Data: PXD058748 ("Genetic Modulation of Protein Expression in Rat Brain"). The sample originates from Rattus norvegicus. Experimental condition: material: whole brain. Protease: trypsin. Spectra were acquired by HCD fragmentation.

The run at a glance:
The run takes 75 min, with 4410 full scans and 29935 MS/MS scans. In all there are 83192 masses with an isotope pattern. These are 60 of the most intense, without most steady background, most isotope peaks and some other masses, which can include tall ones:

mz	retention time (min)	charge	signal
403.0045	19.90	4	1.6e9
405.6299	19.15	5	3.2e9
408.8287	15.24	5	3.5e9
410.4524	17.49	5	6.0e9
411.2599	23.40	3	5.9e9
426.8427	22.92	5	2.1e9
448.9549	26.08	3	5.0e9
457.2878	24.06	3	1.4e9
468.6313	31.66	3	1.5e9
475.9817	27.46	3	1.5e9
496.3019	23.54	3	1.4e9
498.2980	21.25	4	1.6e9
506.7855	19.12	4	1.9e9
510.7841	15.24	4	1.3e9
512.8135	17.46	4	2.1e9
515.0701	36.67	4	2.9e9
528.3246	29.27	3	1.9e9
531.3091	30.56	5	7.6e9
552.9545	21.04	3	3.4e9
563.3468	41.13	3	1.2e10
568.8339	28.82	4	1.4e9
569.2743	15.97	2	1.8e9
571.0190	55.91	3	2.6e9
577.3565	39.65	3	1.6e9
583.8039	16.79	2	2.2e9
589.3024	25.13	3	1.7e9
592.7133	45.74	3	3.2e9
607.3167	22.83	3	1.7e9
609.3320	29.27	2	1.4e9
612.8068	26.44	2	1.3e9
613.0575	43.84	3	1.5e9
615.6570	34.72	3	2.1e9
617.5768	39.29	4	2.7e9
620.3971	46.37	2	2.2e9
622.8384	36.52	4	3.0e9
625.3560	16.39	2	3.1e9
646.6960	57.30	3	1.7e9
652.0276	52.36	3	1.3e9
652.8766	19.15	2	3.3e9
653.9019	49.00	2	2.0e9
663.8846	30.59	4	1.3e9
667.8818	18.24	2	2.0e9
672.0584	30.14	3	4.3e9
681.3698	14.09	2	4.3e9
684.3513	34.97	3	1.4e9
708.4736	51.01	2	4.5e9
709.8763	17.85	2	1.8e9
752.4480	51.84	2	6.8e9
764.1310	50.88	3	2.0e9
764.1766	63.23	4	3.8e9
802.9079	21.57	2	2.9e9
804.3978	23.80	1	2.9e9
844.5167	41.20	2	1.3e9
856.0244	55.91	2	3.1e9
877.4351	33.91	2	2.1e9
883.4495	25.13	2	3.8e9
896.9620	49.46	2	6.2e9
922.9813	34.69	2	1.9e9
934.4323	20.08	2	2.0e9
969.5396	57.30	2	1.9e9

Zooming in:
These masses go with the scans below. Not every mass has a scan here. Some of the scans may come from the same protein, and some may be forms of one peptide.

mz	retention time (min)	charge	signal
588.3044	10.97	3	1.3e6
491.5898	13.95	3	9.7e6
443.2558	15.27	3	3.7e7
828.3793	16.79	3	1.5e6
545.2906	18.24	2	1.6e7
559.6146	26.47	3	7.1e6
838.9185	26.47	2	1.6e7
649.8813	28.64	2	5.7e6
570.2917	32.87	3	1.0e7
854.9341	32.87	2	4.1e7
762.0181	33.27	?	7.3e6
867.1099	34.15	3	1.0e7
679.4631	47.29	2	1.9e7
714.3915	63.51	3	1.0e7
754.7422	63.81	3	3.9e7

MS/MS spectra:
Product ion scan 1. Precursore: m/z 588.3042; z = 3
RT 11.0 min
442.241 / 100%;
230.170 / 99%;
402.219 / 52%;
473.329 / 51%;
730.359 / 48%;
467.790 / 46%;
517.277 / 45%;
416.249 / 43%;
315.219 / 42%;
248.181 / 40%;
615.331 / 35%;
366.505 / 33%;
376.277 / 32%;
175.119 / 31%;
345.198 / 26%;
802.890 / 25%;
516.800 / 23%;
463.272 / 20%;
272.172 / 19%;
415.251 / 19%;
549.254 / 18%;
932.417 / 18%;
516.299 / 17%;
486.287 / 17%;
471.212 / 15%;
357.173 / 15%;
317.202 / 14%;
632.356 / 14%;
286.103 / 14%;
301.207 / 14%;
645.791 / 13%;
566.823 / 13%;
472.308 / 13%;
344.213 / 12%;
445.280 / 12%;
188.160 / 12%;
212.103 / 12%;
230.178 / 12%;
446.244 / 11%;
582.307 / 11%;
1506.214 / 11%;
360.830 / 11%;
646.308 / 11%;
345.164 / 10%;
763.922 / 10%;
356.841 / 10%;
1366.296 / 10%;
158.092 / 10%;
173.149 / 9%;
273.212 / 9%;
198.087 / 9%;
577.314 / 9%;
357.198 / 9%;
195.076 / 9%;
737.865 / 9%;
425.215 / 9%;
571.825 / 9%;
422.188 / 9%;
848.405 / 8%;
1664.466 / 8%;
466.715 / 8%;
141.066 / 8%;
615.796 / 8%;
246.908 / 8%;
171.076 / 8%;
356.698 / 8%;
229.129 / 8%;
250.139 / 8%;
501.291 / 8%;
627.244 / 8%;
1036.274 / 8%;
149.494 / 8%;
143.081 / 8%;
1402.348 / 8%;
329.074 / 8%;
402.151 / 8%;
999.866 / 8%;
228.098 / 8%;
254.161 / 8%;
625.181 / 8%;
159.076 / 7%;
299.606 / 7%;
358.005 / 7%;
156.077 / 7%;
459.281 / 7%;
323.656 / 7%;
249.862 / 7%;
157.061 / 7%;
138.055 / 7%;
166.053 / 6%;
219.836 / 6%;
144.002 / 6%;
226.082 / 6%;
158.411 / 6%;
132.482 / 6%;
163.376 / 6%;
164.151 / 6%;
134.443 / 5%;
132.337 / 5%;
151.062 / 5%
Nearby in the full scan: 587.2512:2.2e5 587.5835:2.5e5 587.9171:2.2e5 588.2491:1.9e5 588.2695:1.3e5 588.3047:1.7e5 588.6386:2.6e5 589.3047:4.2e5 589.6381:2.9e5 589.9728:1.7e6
Peak assignments:
m/z 230.170: tag ion
m/z 473.329: y2
m/z 730.359: b6
m/z 517.277: y7++
m/z 416.249: y5++
m/z 315.219: y3++
m/z 615.331: b5
m/z 376.277: y1
m/z 415.251: b3
m/z 932.417: b8
m/z 486.287: b4
m/z 645.791: b11++
m/z 344.213: b2
Putative peptide: (+229.16)-GGAAEDSDSDRPK(+229.16) (confidence 99%)

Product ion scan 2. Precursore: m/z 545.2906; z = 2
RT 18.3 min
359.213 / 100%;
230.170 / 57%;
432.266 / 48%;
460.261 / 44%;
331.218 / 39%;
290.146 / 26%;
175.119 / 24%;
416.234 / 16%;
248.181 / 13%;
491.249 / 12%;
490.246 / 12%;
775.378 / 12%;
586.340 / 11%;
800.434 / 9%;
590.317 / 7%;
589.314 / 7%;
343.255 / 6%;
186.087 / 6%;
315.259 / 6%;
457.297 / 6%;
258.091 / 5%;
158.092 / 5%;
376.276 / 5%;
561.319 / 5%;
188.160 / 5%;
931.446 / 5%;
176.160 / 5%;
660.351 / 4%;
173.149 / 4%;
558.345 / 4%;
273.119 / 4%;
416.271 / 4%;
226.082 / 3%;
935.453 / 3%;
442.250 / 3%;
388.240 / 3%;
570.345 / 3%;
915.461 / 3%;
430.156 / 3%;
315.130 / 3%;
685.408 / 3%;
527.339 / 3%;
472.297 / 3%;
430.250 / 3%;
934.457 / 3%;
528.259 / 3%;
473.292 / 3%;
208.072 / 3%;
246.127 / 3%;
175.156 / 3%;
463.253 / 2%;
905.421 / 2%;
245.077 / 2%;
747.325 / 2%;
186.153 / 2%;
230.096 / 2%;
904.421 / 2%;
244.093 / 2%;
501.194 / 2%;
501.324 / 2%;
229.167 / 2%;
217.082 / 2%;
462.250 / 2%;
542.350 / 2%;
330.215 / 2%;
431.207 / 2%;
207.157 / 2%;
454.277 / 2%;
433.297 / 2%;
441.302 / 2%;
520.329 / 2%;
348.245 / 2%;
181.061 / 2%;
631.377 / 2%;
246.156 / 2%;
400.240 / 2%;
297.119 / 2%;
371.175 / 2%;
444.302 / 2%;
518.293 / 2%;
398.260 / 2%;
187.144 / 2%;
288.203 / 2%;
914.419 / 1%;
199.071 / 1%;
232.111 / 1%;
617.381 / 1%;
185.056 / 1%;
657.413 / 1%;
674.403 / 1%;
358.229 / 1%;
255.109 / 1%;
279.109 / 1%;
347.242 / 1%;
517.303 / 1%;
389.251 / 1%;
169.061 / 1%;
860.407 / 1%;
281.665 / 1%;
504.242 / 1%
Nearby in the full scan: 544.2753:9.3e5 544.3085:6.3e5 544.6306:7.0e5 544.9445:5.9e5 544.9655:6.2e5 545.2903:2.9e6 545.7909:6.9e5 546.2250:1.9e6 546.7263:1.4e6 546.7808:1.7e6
Peak assignments:
m/z 230.170: tag ion
m/z 290.146: y2
m/z 175.119: y1
m/z 586.340: b3
m/z 800.434: b5
m/z 343.255: b1
m/z 315.259: a1
m/z 457.297: b2
m/z 158.092: y1-NH3
m/z 558.345: a3
m/z 273.119: y2-NH3
m/z 915.461: b6
m/z 685.408: b4
m/z 747.325: y6
m/z 657.413: a4
m/z 504.242: y4
Putative peptide: (+229.16)-LNEVDDR (confidence 95%)

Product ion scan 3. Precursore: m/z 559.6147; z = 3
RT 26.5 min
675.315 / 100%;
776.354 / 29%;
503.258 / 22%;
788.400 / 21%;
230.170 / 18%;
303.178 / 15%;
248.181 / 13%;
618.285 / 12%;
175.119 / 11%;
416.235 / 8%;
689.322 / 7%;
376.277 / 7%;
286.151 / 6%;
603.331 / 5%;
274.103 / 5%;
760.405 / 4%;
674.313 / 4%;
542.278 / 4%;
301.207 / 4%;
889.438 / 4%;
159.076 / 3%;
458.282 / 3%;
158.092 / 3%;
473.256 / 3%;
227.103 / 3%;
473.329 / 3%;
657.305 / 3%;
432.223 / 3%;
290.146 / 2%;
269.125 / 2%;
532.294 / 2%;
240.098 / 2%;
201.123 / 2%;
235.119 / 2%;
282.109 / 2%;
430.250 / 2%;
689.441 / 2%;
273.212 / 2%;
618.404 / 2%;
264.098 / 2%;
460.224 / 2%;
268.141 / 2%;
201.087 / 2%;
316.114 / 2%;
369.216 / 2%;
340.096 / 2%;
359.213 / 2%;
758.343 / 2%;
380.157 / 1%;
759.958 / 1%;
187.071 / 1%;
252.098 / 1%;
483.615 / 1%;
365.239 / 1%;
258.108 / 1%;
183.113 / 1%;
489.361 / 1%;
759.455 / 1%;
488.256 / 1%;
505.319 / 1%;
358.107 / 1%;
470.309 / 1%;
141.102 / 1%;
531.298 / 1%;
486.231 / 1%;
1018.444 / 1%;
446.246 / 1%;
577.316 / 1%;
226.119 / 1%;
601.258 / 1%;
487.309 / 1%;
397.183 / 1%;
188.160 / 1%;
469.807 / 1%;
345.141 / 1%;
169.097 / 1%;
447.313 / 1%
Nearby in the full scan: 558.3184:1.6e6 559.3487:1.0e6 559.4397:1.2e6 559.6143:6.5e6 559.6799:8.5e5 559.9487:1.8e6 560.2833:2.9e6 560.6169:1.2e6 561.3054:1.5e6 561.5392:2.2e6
Peak assignments:
m/z 675.315: b5
m/z 776.354: y7
m/z 503.258: y4
m/z 788.400: b6
m/z 230.170: tag ion
m/z 303.178: y2
m/z 618.285: y5
m/z 175.119: y1
m/z 416.235: b2
m/z 689.322: y6
m/z 286.151: y2-NH3
m/z 274.103: internal-SAD
m/z 760.405: a6
m/z 542.278: b4-H2O
m/z 301.207: b1
m/z 889.438: y8
m/z 159.076: internal-SA
m/z 158.092: y1-NH3
m/z 473.256: b3
m/z 657.305: b5-H2O
m/z 432.223: y3
m/z 240.098: internal-EQ-H2O
m/z 201.123: internal-IS
m/z 273.212: a1
m/z 201.087: internal-AE
m/z 316.114: internal-DAE
m/z 758.343: y7-H2O
m/z 187.071: internal-AD
m/z 258.108: internal-EQ
m/z 183.113: internal-IS-H2O
m/z 486.231: y4-NH3
m/z 601.258: y5-NH3
m/z 345.141: internal-SADA
Putative peptide: (+229.16)-ADGSDLISADAEQR (confidence 99%)

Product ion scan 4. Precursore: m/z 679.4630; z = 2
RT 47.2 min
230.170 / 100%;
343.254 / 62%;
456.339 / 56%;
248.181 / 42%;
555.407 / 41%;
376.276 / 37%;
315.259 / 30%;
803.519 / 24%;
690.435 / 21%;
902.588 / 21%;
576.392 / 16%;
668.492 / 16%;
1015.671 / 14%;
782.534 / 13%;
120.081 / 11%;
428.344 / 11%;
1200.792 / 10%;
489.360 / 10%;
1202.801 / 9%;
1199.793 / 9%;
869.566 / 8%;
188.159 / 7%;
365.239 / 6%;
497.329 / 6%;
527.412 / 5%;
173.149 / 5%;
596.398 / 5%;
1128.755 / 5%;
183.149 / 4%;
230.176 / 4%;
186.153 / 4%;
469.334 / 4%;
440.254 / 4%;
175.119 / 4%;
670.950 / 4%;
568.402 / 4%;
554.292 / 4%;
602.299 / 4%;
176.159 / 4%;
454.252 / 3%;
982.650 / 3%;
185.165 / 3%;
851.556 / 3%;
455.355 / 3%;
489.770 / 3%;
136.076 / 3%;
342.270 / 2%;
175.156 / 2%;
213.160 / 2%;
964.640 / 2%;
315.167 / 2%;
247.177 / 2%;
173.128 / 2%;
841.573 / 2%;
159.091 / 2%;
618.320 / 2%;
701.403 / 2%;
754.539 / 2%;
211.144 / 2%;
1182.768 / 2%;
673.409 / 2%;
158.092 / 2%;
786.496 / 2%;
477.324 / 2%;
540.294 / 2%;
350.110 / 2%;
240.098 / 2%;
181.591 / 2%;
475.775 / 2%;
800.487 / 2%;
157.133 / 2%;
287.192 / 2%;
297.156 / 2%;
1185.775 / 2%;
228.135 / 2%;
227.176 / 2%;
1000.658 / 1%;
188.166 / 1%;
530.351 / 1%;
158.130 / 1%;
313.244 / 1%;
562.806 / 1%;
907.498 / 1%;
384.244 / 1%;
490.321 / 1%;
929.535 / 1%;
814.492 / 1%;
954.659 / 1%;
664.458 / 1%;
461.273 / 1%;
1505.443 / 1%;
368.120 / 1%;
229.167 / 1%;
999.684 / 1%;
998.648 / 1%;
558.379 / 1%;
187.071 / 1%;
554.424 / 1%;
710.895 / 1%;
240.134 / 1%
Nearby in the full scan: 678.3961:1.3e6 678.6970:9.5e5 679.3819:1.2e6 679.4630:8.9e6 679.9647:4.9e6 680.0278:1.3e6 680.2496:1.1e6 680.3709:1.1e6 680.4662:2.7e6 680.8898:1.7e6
Peak assignments:
m/z 230.170: tag ion
m/z 343.254: b1
m/z 456.339: b2
m/z 555.407: b3
m/z 376.276: y1
m/z 315.259: a1
m/z 803.519: y5
m/z 690.435: y4
m/z 902.588: y6
m/z 576.392: y3
m/z 668.492: b4
m/z 1015.671: y7
m/z 782.534: b5
m/z 428.344: a2
m/z 489.360: y2
m/z 869.566: b6
m/z 527.412: a3
m/z 670.950: p-NH3++
m/z 982.650: b7
m/z 185.165: internal-IV-CO
m/z 851.556: b6-H2O
m/z 213.160: internal-IV
m/z 964.640: b7-H2O
m/z 315.167: internal-LNS
m/z 841.573: a6
m/z 754.539: a5
m/z 673.409: y4-NH3
m/z 786.496: y5-NH3
m/z 297.156: internal-LNS-H2O
m/z 228.135: internal-LN
m/z 954.659: a7
m/z 998.648: y7-NH3
m/z 558.379: y3-H2O
Putative peptide: (+229.16)-LIVLNSLK(+229.16) (confidence 50%) / (+229.16)-LLVLNSLK(+229.16) (confidence 50%)

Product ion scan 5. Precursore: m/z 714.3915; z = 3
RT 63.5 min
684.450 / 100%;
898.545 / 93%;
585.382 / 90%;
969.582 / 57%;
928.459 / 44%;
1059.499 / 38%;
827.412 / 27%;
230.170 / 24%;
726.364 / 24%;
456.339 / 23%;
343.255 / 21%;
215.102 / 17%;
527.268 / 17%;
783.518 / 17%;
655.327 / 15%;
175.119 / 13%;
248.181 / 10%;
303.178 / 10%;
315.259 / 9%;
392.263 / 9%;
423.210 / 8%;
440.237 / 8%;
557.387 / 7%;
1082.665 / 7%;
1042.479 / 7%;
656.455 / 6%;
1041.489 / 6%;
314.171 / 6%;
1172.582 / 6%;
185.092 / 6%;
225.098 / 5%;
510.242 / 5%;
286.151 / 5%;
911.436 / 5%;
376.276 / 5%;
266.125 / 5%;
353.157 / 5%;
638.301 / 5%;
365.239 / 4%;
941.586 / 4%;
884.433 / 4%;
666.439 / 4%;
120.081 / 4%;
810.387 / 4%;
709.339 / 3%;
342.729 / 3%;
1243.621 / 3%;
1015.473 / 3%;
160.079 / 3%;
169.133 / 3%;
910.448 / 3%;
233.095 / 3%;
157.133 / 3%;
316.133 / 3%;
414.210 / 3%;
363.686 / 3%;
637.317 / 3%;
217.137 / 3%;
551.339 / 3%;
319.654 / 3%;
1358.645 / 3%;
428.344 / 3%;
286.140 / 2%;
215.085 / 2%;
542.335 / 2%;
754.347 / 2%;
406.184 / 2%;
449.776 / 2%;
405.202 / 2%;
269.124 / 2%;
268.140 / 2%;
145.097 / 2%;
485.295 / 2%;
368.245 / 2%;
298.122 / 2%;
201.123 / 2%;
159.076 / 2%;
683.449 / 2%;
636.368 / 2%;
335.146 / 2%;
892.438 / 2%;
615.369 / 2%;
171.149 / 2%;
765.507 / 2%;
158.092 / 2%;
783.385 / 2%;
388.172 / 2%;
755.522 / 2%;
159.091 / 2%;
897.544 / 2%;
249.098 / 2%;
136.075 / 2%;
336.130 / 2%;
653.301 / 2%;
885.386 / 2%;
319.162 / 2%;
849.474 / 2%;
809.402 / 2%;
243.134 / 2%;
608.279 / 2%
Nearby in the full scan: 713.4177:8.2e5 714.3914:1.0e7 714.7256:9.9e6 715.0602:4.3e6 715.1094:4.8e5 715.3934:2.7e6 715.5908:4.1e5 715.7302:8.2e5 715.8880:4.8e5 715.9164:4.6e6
Peak assignments:
m/z 684.450: b4
m/z 898.545: b6
m/z 585.382: b3
m/z 969.582: b7
m/z 928.459: y8
m/z 1059.499: y9
m/z 827.412: y7
m/z 230.170: tag ion
m/z 726.364: y6
m/z 456.339: b2
m/z 343.255: b1
m/z 215.102: internal-VD
m/z 527.268: y4
m/z 783.518: b5
m/z 655.327: y5
m/z 175.119: y1
m/z 303.178: y2
m/z 315.259: a1
m/z 423.210: y3-NH3
m/z 440.237: y3
m/z 557.387: a3
m/z 1082.665: b8
m/z 1042.479: y9-NH3
m/z 656.455: a4
m/z 1041.489: y9-H2O
m/z 314.171: internal-VVD
m/z 1172.582: y10
m/z 225.098: internal-SH
m/z 510.242: y4-NH3
m/z 286.151: y2-NH3
m/z 911.436: y8-NH3
m/z 266.125: internal-HQ
m/z 353.157: internal-QSH
m/z 638.301: y5-NH3
m/z 941.586: a7
m/z 666.439: b4-H2O
m/z 810.387: y7-NH3
m/z 709.339: y6-NH3
m/z 1243.621: y11
m/z 910.448: y8-H2O
m/z 233.095: internal-MT
m/z 414.210: y7++
m/z 363.686: y6++
m/z 637.317: y5-H2O
m/z 319.654: y5-NH3++
m/z 1358.645: y12
m/z 428.344: a2
m/z 286.140: internal-VDA
m/z 215.085: internal-MT-H2O
m/z 405.202: y7-H2O++
m/z 335.146: internal-QSH-H2O
m/z 765.507: b5-H2O
m/z 158.092: y1-NH3
m/z 755.522: a5
m/z 319.162: y5-H2O++
m/z 809.402: y7-H2O
m/z 243.134: internal-IE
Putative peptide: (+229.16)-IIEVVDAIMTTAQSHQR (confidence 99%)

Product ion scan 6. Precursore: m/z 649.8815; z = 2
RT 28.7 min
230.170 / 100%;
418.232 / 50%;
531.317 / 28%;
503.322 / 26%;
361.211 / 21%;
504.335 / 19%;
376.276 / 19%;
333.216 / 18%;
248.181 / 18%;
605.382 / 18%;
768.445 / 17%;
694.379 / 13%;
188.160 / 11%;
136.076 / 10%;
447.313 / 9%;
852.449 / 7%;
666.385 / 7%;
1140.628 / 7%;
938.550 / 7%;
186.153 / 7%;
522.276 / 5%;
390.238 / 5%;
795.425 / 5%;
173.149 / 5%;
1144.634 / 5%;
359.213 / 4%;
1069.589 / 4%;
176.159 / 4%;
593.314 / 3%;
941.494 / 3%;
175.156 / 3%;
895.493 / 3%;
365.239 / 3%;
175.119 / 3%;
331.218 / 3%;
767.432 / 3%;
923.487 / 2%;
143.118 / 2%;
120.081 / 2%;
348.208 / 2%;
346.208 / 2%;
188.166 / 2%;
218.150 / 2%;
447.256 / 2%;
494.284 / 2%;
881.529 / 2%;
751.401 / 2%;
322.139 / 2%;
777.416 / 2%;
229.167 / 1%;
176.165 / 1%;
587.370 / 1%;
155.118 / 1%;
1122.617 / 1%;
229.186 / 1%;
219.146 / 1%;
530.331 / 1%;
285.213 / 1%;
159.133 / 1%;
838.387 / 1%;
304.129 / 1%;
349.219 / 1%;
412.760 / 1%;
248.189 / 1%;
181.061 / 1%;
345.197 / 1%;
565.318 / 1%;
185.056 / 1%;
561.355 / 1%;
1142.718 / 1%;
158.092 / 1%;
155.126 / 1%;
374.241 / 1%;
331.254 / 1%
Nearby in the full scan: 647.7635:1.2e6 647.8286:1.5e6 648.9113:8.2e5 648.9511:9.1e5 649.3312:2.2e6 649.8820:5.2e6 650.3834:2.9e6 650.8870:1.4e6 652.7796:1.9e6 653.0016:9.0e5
Peak assignments:
m/z 230.170: tag ion
m/z 418.232: b2
m/z 531.317: b3
m/z 503.322: a3
m/z 361.211: b1
m/z 504.335: y3
m/z 376.276: y1
m/z 333.216: a1
m/z 605.382: y4
m/z 768.445: y5
m/z 694.379: b4
m/z 136.076: Imm-Y
m/z 447.313: y2
m/z 852.449: b6
m/z 666.385: a4
m/z 938.550: y7
m/z 390.238: a2
m/z 795.425: b5
m/z 895.493: a7
m/z 767.432: a5
m/z 923.487: b7
m/z 881.529: y6
m/z 322.139: internal-YTG
m/z 777.416: b5-H2O
m/z 587.370: y4-H2O
m/z 304.129: internal-YTG-H2O
Putative peptide: (+229.16)-MGIYTGAK(+229.16) (confidence 99%)

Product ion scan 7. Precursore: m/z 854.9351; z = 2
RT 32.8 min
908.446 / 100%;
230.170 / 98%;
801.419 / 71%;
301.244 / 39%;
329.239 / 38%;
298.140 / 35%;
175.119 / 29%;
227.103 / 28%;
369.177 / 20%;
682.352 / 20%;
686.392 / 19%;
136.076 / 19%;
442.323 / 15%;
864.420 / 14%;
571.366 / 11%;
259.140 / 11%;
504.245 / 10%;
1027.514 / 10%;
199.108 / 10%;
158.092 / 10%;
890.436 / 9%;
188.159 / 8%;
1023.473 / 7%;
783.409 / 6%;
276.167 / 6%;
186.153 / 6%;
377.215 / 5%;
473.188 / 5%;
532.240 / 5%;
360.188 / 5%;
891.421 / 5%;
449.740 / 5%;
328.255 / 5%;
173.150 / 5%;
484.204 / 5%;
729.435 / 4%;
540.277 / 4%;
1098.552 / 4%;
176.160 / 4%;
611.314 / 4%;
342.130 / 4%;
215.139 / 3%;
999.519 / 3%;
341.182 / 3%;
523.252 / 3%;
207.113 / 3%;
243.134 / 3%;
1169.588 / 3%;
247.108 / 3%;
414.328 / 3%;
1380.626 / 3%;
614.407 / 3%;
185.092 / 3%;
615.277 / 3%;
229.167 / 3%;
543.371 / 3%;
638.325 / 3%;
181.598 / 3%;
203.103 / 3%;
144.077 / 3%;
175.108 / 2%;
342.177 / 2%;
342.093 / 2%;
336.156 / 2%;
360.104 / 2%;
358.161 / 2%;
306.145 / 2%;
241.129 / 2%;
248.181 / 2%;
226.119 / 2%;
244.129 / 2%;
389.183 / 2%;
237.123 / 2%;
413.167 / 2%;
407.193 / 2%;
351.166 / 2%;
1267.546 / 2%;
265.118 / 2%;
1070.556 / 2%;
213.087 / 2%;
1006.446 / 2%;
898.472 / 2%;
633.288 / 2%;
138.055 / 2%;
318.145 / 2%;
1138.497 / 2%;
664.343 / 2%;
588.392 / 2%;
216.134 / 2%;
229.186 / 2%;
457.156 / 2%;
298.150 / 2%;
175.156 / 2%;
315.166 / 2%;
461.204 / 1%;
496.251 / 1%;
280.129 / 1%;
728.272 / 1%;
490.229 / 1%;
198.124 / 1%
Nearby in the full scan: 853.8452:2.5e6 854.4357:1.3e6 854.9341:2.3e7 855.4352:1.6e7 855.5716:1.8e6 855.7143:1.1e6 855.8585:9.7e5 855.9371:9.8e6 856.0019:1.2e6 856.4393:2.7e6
Peak assignments:
m/z 908.446: y8
m/z 230.170: tag ion
m/z 801.419: b5
m/z 301.244: a1
m/z 329.239: b1
m/z 298.140: internal-PEA
m/z 175.119: y1
m/z 227.103: internal-PE
m/z 369.177: internal-PEAA
m/z 682.352: y6
m/z 686.392: b4
m/z 136.076: Imm-Y
m/z 442.323: b2
m/z 571.366: b3
m/z 259.140: y2-NH3
m/z 1027.514: b7
m/z 199.108: internal-PE-CO
m/z 158.092: y1-NH3
m/z 890.436: y8-H2O
m/z 1023.473: y9
m/z 783.409: b5-H2O
m/z 276.167: y2
m/z 377.215: y3
m/z 473.188: internal-LEDD
m/z 532.240: internal-PEAAY
m/z 360.188: y3-NH3
m/z 891.421: y8-NH3
m/z 540.277: y4
m/z 1098.552: b8
m/z 611.314: y5
m/z 342.130: internal-DPE
m/z 215.139: internal-LE-CO
m/z 999.519: a7
m/z 523.252: y4-NH3
m/z 243.134: internal-LE
m/z 1169.588: b9
m/z 247.108: internal-YT-H2O
m/z 414.328: a2
m/z 1380.626: y12
m/z 185.092: internal-DP-CO
m/z 543.371: a3
m/z 203.103: internal-TT
m/z 175.108: internal-TT-CO
m/z 342.093: internal-EDD-H2O
m/z 336.156: internal-AYT
m/z 360.104: internal-EDD
m/z 358.161: internal-LED
m/z 306.145: internal-AAY
m/z 237.123: internal-YT-CO
m/z 413.167: internal-DPEA
m/z 407.193: internal-AAYT
m/z 1267.546: y11
m/z 265.118: internal-YT
m/z 1070.556: a8
m/z 213.087: internal-DP
m/z 1006.446: y9-NH3
m/z 898.472: b6
m/z 633.288: internal-PEAAYT
m/z 318.145: internal-AYT-H2O
m/z 1138.497: y10
m/z 664.343: y6-H2O
m/z 457.156: internal-EDDP
m/z 280.129: internal-PEA-H2O
Putative peptide: (+229.16)-VLEDDPEAAYTTR (confidence 99%)

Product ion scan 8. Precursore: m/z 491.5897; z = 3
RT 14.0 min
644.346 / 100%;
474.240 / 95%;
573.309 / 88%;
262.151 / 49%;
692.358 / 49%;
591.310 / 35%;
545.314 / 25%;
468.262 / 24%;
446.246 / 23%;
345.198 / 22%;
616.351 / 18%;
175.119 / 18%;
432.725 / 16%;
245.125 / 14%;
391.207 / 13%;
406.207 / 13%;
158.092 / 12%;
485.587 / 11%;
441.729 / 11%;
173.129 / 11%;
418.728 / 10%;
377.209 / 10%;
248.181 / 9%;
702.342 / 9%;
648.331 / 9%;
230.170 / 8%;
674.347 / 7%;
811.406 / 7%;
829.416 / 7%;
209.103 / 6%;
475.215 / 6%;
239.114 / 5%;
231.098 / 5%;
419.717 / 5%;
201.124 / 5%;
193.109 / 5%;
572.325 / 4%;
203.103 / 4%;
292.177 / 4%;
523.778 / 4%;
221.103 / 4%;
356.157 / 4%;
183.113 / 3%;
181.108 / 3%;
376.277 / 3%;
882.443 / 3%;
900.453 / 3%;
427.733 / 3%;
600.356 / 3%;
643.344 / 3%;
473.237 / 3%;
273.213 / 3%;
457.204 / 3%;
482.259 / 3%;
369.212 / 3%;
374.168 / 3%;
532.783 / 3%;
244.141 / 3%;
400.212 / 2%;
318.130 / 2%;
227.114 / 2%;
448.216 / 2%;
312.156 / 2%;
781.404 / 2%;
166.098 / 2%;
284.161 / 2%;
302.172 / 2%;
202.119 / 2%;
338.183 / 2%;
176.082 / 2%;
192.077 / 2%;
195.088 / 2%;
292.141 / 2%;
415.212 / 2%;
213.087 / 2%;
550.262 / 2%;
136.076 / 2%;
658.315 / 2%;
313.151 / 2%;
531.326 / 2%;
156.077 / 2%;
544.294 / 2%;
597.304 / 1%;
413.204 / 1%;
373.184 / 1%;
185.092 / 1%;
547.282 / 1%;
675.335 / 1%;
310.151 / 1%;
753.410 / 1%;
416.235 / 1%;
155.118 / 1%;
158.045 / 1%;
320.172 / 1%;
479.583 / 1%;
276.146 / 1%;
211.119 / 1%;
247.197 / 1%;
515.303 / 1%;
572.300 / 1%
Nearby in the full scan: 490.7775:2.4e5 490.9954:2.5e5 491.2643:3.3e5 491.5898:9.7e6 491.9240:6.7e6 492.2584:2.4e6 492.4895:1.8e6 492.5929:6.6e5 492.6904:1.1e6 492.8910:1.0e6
Peak assignments:
m/z 644.346: b4
m/z 474.240: b2
m/z 573.309: b3
m/z 262.151: y2
m/z 692.358: y6
m/z 591.310: y5
m/z 545.314: a3
m/z 446.246: a2
m/z 345.198: b1
m/z 616.351: a4
m/z 175.119: y1
m/z 432.725: b6-H2O++
m/z 245.125: y2-NH3
m/z 391.207: b5++
m/z 406.207: y7-H2O++
m/z 158.092: y1-NH3
m/z 485.587: p-H2O+++
m/z 441.729: b6++
m/z 173.129: internal-TV-CO
m/z 230.170: tag ion
m/z 674.347: y6-H2O
m/z 811.406: y7-H2O
m/z 829.416: y7
m/z 209.103: internal-AH
m/z 475.215: y4-NH3
m/z 239.114: internal-HT
m/z 231.098: internal-TE
m/z 201.124: internal-TV
m/z 203.103: internal-TE-CO
m/z 221.103: internal-HT-H2O
m/z 183.113: internal-TV-H2O
m/z 181.108: internal-AH-CO
m/z 900.453: y8
m/z 482.259: b7-H2O++
m/z 374.168: y3-NH3
m/z 532.783: b8-H2O++
m/z 244.141: y2-H2O
m/z 318.130: internal-TES
m/z 781.404: b5
m/z 284.161: internal-TVT-H2O
m/z 302.172: internal-TVT
m/z 338.183: internal-HTV
m/z 292.141: internal-AHT-H2O
m/z 415.212: y7++
m/z 213.087: internal-TE-H2O
m/z 597.304: b9-H2O++
m/z 373.184: y3-H2O
m/z 675.335: y6-NH3
m/z 310.151: internal-AHT
m/z 753.410: a5
m/z 320.172: internal-HTV-H2O
m/z 211.119: internal-HT-CO
Putative peptide: (+229.16)-DEVAHTVTESR (confidence 99%)

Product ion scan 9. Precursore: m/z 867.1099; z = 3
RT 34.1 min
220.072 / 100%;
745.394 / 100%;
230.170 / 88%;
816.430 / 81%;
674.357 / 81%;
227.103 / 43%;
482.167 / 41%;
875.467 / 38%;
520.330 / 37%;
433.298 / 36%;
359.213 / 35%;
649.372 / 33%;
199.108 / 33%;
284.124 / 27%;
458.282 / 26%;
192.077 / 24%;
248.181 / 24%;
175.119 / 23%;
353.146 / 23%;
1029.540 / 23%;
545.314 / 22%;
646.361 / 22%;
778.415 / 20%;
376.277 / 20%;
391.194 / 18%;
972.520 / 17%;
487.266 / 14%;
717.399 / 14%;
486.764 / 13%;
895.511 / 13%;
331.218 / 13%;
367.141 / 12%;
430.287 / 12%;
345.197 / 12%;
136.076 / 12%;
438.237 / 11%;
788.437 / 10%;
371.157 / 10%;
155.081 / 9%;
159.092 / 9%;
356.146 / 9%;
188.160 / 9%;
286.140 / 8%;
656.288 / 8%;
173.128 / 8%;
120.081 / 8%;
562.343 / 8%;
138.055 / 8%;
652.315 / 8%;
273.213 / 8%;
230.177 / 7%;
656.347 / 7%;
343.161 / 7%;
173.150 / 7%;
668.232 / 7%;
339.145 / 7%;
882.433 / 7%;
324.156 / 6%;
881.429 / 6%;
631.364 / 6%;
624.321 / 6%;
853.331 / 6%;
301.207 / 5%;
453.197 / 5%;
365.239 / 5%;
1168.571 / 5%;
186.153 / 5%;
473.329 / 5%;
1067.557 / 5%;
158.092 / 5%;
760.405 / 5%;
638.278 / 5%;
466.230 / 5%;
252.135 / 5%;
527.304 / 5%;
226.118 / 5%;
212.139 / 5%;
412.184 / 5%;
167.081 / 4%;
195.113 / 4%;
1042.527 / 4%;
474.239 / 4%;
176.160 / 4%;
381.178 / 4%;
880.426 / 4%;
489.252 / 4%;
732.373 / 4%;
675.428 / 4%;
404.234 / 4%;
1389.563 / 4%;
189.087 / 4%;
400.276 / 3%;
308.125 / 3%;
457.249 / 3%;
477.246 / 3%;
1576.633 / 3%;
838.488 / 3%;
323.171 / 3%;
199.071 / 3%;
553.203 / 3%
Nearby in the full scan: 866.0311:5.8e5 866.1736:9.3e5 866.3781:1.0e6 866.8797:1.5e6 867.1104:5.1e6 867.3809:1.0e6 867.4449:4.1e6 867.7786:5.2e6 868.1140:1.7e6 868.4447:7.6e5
Peak assignments:
m/z 745.394: b5
m/z 230.170: tag ion
m/z 816.430: b6
m/z 674.357: b4
m/z 227.103: internal-PE
m/z 875.467: y6
m/z 520.330: y3
m/z 433.298: y2
m/z 359.213: b1
m/z 649.372: y4
m/z 199.108: internal-PE-CO
m/z 284.124: internal-PEG
m/z 458.282: b2
m/z 1029.540: y8
m/z 545.314: b3
m/z 646.361: a4
m/z 778.415: y5
m/z 376.277: y1
m/z 972.520: y7
m/z 487.266: y7++ 13C
m/z 717.399: a5
m/z 486.764: y7++
m/z 331.218: a1
m/z 430.287: a2
m/z 438.237: y6++
m/z 788.437: a6
m/z 371.157: internal-PEGS
m/z 155.081: internal-GP
m/z 356.146: internal-PEE
m/z 286.140: internal-LGD
m/z 656.347: b4-H2O
m/z 324.156: internal-PPE
m/z 631.364: y4-H2O
m/z 453.197: internal-PPEE
m/z 1168.571: b10-H2O
m/z 760.405: y5-H2O
m/z 252.135: internal-GPP
m/z 527.304: b3-H2O
m/z 195.113: internal-PP
m/z 1042.527: b8
m/z 381.178: internal-GPPE
Putative peptide: (+229.16)-EVSEAAPEGSLGDVGPPEESGK(+229.16) (confidence 99%)

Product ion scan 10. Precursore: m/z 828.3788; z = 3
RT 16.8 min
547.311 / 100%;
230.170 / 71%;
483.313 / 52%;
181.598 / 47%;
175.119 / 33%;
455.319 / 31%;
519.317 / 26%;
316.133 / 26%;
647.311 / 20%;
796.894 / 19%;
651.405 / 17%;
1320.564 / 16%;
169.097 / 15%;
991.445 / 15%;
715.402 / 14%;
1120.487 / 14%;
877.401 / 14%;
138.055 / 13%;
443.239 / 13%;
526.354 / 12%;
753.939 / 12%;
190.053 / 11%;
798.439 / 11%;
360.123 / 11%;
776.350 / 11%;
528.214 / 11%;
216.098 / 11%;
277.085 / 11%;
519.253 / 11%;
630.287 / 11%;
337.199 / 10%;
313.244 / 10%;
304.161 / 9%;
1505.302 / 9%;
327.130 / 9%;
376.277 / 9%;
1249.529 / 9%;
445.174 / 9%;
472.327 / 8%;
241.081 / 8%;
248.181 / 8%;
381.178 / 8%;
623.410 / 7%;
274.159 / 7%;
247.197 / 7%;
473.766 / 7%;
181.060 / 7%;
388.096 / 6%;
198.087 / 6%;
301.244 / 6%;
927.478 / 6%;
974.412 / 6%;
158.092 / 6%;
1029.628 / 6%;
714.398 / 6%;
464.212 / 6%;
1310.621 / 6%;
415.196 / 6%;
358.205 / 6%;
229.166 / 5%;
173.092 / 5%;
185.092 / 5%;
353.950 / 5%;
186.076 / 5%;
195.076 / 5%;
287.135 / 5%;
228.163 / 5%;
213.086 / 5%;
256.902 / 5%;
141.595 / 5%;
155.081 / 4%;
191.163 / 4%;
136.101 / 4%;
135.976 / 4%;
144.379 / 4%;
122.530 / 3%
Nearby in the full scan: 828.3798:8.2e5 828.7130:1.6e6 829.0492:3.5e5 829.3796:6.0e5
Peak assignments:
m/z 547.311: b2
m/z 230.170: tag ion
m/z 483.313: b2-CH4SO
m/z 175.119: y1
m/z 519.317: a2
m/z 316.133: internal-PAM(+15.99)
m/z 647.311: y5
m/z 651.405: b4-CH4SO
m/z 1320.564: y11
m/z 991.445: y8
m/z 715.402: b4
m/z 1120.487: y9
m/z 877.401: y7
m/z 526.354: internal-K(+229.16)PA
m/z 190.053: b1
m/z 798.439: b5-CH4SO
m/z 776.350: y6
m/z 519.253: y4
m/z 630.287: y5-NH3
m/z 304.161: y2
m/z 1249.529: y10
m/z 445.174: internal-PAM(+15.99)E
m/z 274.159: b2++
m/z 927.478: b6-CH4SO
m/z 974.412: y8-NH3
m/z 158.092: y1-NH3
m/z 415.196: y3-NH3
m/z 358.205: b4++
m/z 287.135: y2-NH3
Putative peptide: (+42.01)-M(+15.99)K(+229.16)PAM(+15.99)ETAAEENTEQSQER (confidence 99%)

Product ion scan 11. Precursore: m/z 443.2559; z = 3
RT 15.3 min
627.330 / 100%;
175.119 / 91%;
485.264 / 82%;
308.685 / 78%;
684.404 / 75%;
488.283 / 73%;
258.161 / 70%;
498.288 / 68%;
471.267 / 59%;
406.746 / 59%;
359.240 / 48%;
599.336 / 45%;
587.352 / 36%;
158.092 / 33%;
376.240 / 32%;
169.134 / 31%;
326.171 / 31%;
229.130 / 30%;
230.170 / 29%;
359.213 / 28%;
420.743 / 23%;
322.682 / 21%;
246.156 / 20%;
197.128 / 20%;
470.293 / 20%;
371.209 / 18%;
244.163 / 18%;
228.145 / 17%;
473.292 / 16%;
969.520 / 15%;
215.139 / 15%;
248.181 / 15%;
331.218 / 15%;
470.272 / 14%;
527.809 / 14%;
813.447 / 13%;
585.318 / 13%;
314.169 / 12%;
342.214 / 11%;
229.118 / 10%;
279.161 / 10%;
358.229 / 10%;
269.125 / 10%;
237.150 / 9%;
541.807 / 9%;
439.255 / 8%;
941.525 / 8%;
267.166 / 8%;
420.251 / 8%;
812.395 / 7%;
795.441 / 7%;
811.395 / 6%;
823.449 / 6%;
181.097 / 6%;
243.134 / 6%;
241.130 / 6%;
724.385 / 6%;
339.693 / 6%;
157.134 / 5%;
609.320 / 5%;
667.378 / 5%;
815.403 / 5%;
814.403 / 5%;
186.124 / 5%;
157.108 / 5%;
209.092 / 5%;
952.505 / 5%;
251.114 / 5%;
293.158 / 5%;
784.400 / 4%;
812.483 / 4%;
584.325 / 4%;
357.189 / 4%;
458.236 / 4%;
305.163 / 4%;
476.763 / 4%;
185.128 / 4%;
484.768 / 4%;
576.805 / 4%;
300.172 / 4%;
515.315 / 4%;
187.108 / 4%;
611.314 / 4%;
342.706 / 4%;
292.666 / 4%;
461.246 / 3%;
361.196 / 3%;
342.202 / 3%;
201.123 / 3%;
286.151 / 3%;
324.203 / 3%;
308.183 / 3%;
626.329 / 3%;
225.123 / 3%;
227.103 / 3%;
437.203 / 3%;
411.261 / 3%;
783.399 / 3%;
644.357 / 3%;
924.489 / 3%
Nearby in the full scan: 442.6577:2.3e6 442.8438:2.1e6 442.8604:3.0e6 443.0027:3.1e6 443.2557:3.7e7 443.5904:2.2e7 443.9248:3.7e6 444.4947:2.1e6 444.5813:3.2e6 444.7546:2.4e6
Peak assignments:
m/z 627.330: b3-NH3
m/z 175.119: y1
m/z 485.264: b6++
m/z 684.404: y6
m/z 488.283: y4
m/z 258.161: b2++
m/z 498.288: b2-NH3
m/z 359.240: y3
m/z 587.352: y5
m/z 158.092: y1-NH3
m/z 169.134: internal-PV-CO
m/z 326.171: internal-EPV
m/z 229.130: y2-NH3
m/z 230.170: tag ion
m/z 359.213: b1
m/z 420.743: b5++
m/z 322.682: b3++
m/z 246.156: y2
m/z 197.128: internal-PV
m/z 371.209: b4++
m/z 228.145: y2-H2O
m/z 969.520: b6
m/z 215.139: internal-EL-CO
m/z 331.218: a1
m/z 470.272: y4-H2O
m/z 813.447: y7
m/z 314.169: b3-NH3++
m/z 342.214: y3-NH3
m/z 229.118: internal-VE
m/z 541.807: b7++
m/z 439.255: internal-PVEL
m/z 941.525: a6
m/z 795.441: y7-H2O
m/z 823.449: b5-NH3
m/z 243.134: internal-EL
m/z 724.385: b4-NH3
m/z 157.134: internal-LA-CO
m/z 667.378: y6-NH3
m/z 157.108: y1-H2O
m/z 209.092: internal-EP-H2O
m/z 476.763: y8-NH3++
m/z 185.128: internal-LA
m/z 515.315: b2
m/z 342.706: y6++
m/z 342.202: internal-VEL
m/z 201.123: internal-VE-CO
m/z 286.151: internal-RE
m/z 225.123: internal-EL-H2O
m/z 227.103: internal-EP
m/z 644.357: b3
Putative peptide: (+229.16)-EREPVELAR (confidence 99%)

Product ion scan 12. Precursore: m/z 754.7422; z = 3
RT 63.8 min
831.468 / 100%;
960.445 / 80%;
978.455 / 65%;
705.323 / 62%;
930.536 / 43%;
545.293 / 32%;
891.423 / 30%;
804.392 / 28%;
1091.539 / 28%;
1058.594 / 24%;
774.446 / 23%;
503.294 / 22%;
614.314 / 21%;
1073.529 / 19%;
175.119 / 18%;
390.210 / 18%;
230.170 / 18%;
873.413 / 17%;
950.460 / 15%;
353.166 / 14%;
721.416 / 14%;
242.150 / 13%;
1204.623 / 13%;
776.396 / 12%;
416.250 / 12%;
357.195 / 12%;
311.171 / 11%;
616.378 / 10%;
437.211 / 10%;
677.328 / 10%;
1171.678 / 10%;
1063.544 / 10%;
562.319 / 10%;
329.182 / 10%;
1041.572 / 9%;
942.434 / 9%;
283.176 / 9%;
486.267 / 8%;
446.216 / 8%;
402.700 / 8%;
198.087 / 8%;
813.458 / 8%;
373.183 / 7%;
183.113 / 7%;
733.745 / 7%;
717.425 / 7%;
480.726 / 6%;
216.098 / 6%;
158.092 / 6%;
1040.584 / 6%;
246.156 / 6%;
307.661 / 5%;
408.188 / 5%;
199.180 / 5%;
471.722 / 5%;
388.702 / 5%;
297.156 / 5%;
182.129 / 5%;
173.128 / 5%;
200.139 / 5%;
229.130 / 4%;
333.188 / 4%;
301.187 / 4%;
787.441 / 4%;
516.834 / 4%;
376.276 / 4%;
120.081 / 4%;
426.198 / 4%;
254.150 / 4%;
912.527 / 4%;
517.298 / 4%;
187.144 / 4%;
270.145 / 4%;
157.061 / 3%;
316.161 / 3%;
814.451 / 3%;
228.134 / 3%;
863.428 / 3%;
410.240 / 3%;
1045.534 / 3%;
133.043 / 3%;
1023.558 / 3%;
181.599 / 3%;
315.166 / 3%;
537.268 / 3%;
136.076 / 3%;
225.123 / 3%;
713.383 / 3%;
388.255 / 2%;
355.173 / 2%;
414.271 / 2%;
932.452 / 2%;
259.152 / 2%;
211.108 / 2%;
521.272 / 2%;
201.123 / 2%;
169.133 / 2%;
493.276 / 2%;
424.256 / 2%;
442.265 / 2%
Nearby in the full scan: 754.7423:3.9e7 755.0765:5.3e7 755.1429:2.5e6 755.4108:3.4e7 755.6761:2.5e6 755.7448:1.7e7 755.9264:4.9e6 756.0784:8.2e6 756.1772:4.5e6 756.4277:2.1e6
Peak assignments:
m/z 831.468: y9
m/z 960.445: b6-H2O
m/z 978.455: b6
m/z 705.323: b3
m/z 930.536: y10
m/z 545.293: b2
m/z 891.423: b5
m/z 804.392: b4
m/z 1091.539: b7
m/z 1058.594: y11
m/z 774.446: y8
m/z 503.294: y5
m/z 1073.529: b7-H2O
m/z 175.119: y1
m/z 390.210: y4
m/z 230.170: tag ion
m/z 873.413: b5-H2O
m/z 950.460: a6
m/z 242.150: internal-LQ
m/z 1204.623: b8
m/z 776.396: a4
m/z 416.250: b1
m/z 616.378: y6
m/z 677.328: a3
m/z 1171.678: y12
m/z 1063.544: a7
m/z 329.182: internal-GGTI
m/z 1041.572: y11-NH3
m/z 486.267: y5-NH3
m/z 198.087: internal-GGT-H2O
m/z 813.458: y9-H2O
m/z 373.183: y4-NH3
m/z 183.113: internal-SI-H2O
m/z 717.425: y7
m/z 216.098: internal-GGT
m/z 158.092: y1-NH3
m/z 1040.584: y11-H2O
m/z 246.156: y2
m/z 173.128: internal-SI-CO
m/z 200.139: internal-QV-CO
m/z 229.130: y2-NH3
m/z 333.188: y3
m/z 912.527: y10-H2O
m/z 517.298: a2
m/z 316.161: y3-NH3
m/z 228.134: internal-QV
m/z 863.428: a5
m/z 133.043: Imm-C(cam)
m/z 315.166: internal-VGGT
m/z 388.255: a1
m/z 201.123: internal-SI
m/z 442.265: internal-SILQ
Putative peptide: (+229.16)-WEC(+57.02)VSSILQVGGTIIGSAR (confidence 99%)

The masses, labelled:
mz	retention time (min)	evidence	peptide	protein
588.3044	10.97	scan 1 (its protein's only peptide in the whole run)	(+229.16)-GGAAEDSDSDRPK(+229.16)	Nap1l2 (rests on one peptide)
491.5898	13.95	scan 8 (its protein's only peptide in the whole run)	(+229.16)-DEVAHTVTESR	Akt2 (rests on one peptide)
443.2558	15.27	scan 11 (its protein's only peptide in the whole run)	(+229.16)-EREPVELAR	Sarm1 (rests on one peptide)
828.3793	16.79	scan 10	(+42.01)-M(+15.99)K(+229.16)PAM(+15.99)ETAAEENTEQSQER	Gpm6b
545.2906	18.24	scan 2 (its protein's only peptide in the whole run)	(+229.16)-LNEVDDR	Zfyve9 (rests on one peptide)
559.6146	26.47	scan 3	(+229.16)-ADGSDLISADAEQR	Pex5l
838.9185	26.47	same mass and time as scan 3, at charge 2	(+229.16)-ADGSDLISADAEQR	Pex5l
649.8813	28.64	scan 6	(+229.16)-MGIYTGAK(+229.16)	Pfkp
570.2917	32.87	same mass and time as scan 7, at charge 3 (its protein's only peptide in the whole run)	(+229.16)-VLEDDPEAAYTTR	Epha3 (or a close relative) (rests on one peptide)
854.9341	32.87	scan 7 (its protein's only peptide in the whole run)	(+229.16)-VLEDDPEAAYTTR	Epha3 (or a close relative) (rests on one peptide)
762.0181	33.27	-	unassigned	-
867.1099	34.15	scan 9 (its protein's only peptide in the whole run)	(+229.16)-EVSEAAPEGSLGDVGPPEESGK(+229.16)	Gspt2 (rests on one peptide)
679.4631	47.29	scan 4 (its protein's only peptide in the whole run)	(+229.16)-LIVLNSLK(+229.16) (I or L uncertain)	Lrrc8a (or a close relative) (rests on one peptide)
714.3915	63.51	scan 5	(+229.16)-IIEVVDAIMTTAQSHQR	Pfkp
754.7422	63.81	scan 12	(+229.16)-WEC(+57.02)VSSILQVGGTIIGSAR	Pfkp

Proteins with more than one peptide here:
- Scans 5, 6 and 12: 3 peptides of ATP-dependent 6-phosphofructokinase, platelet type (Pfkp, P47860). These scans cover residues 49-56, 79-97 and 194-210 of its 788 residues.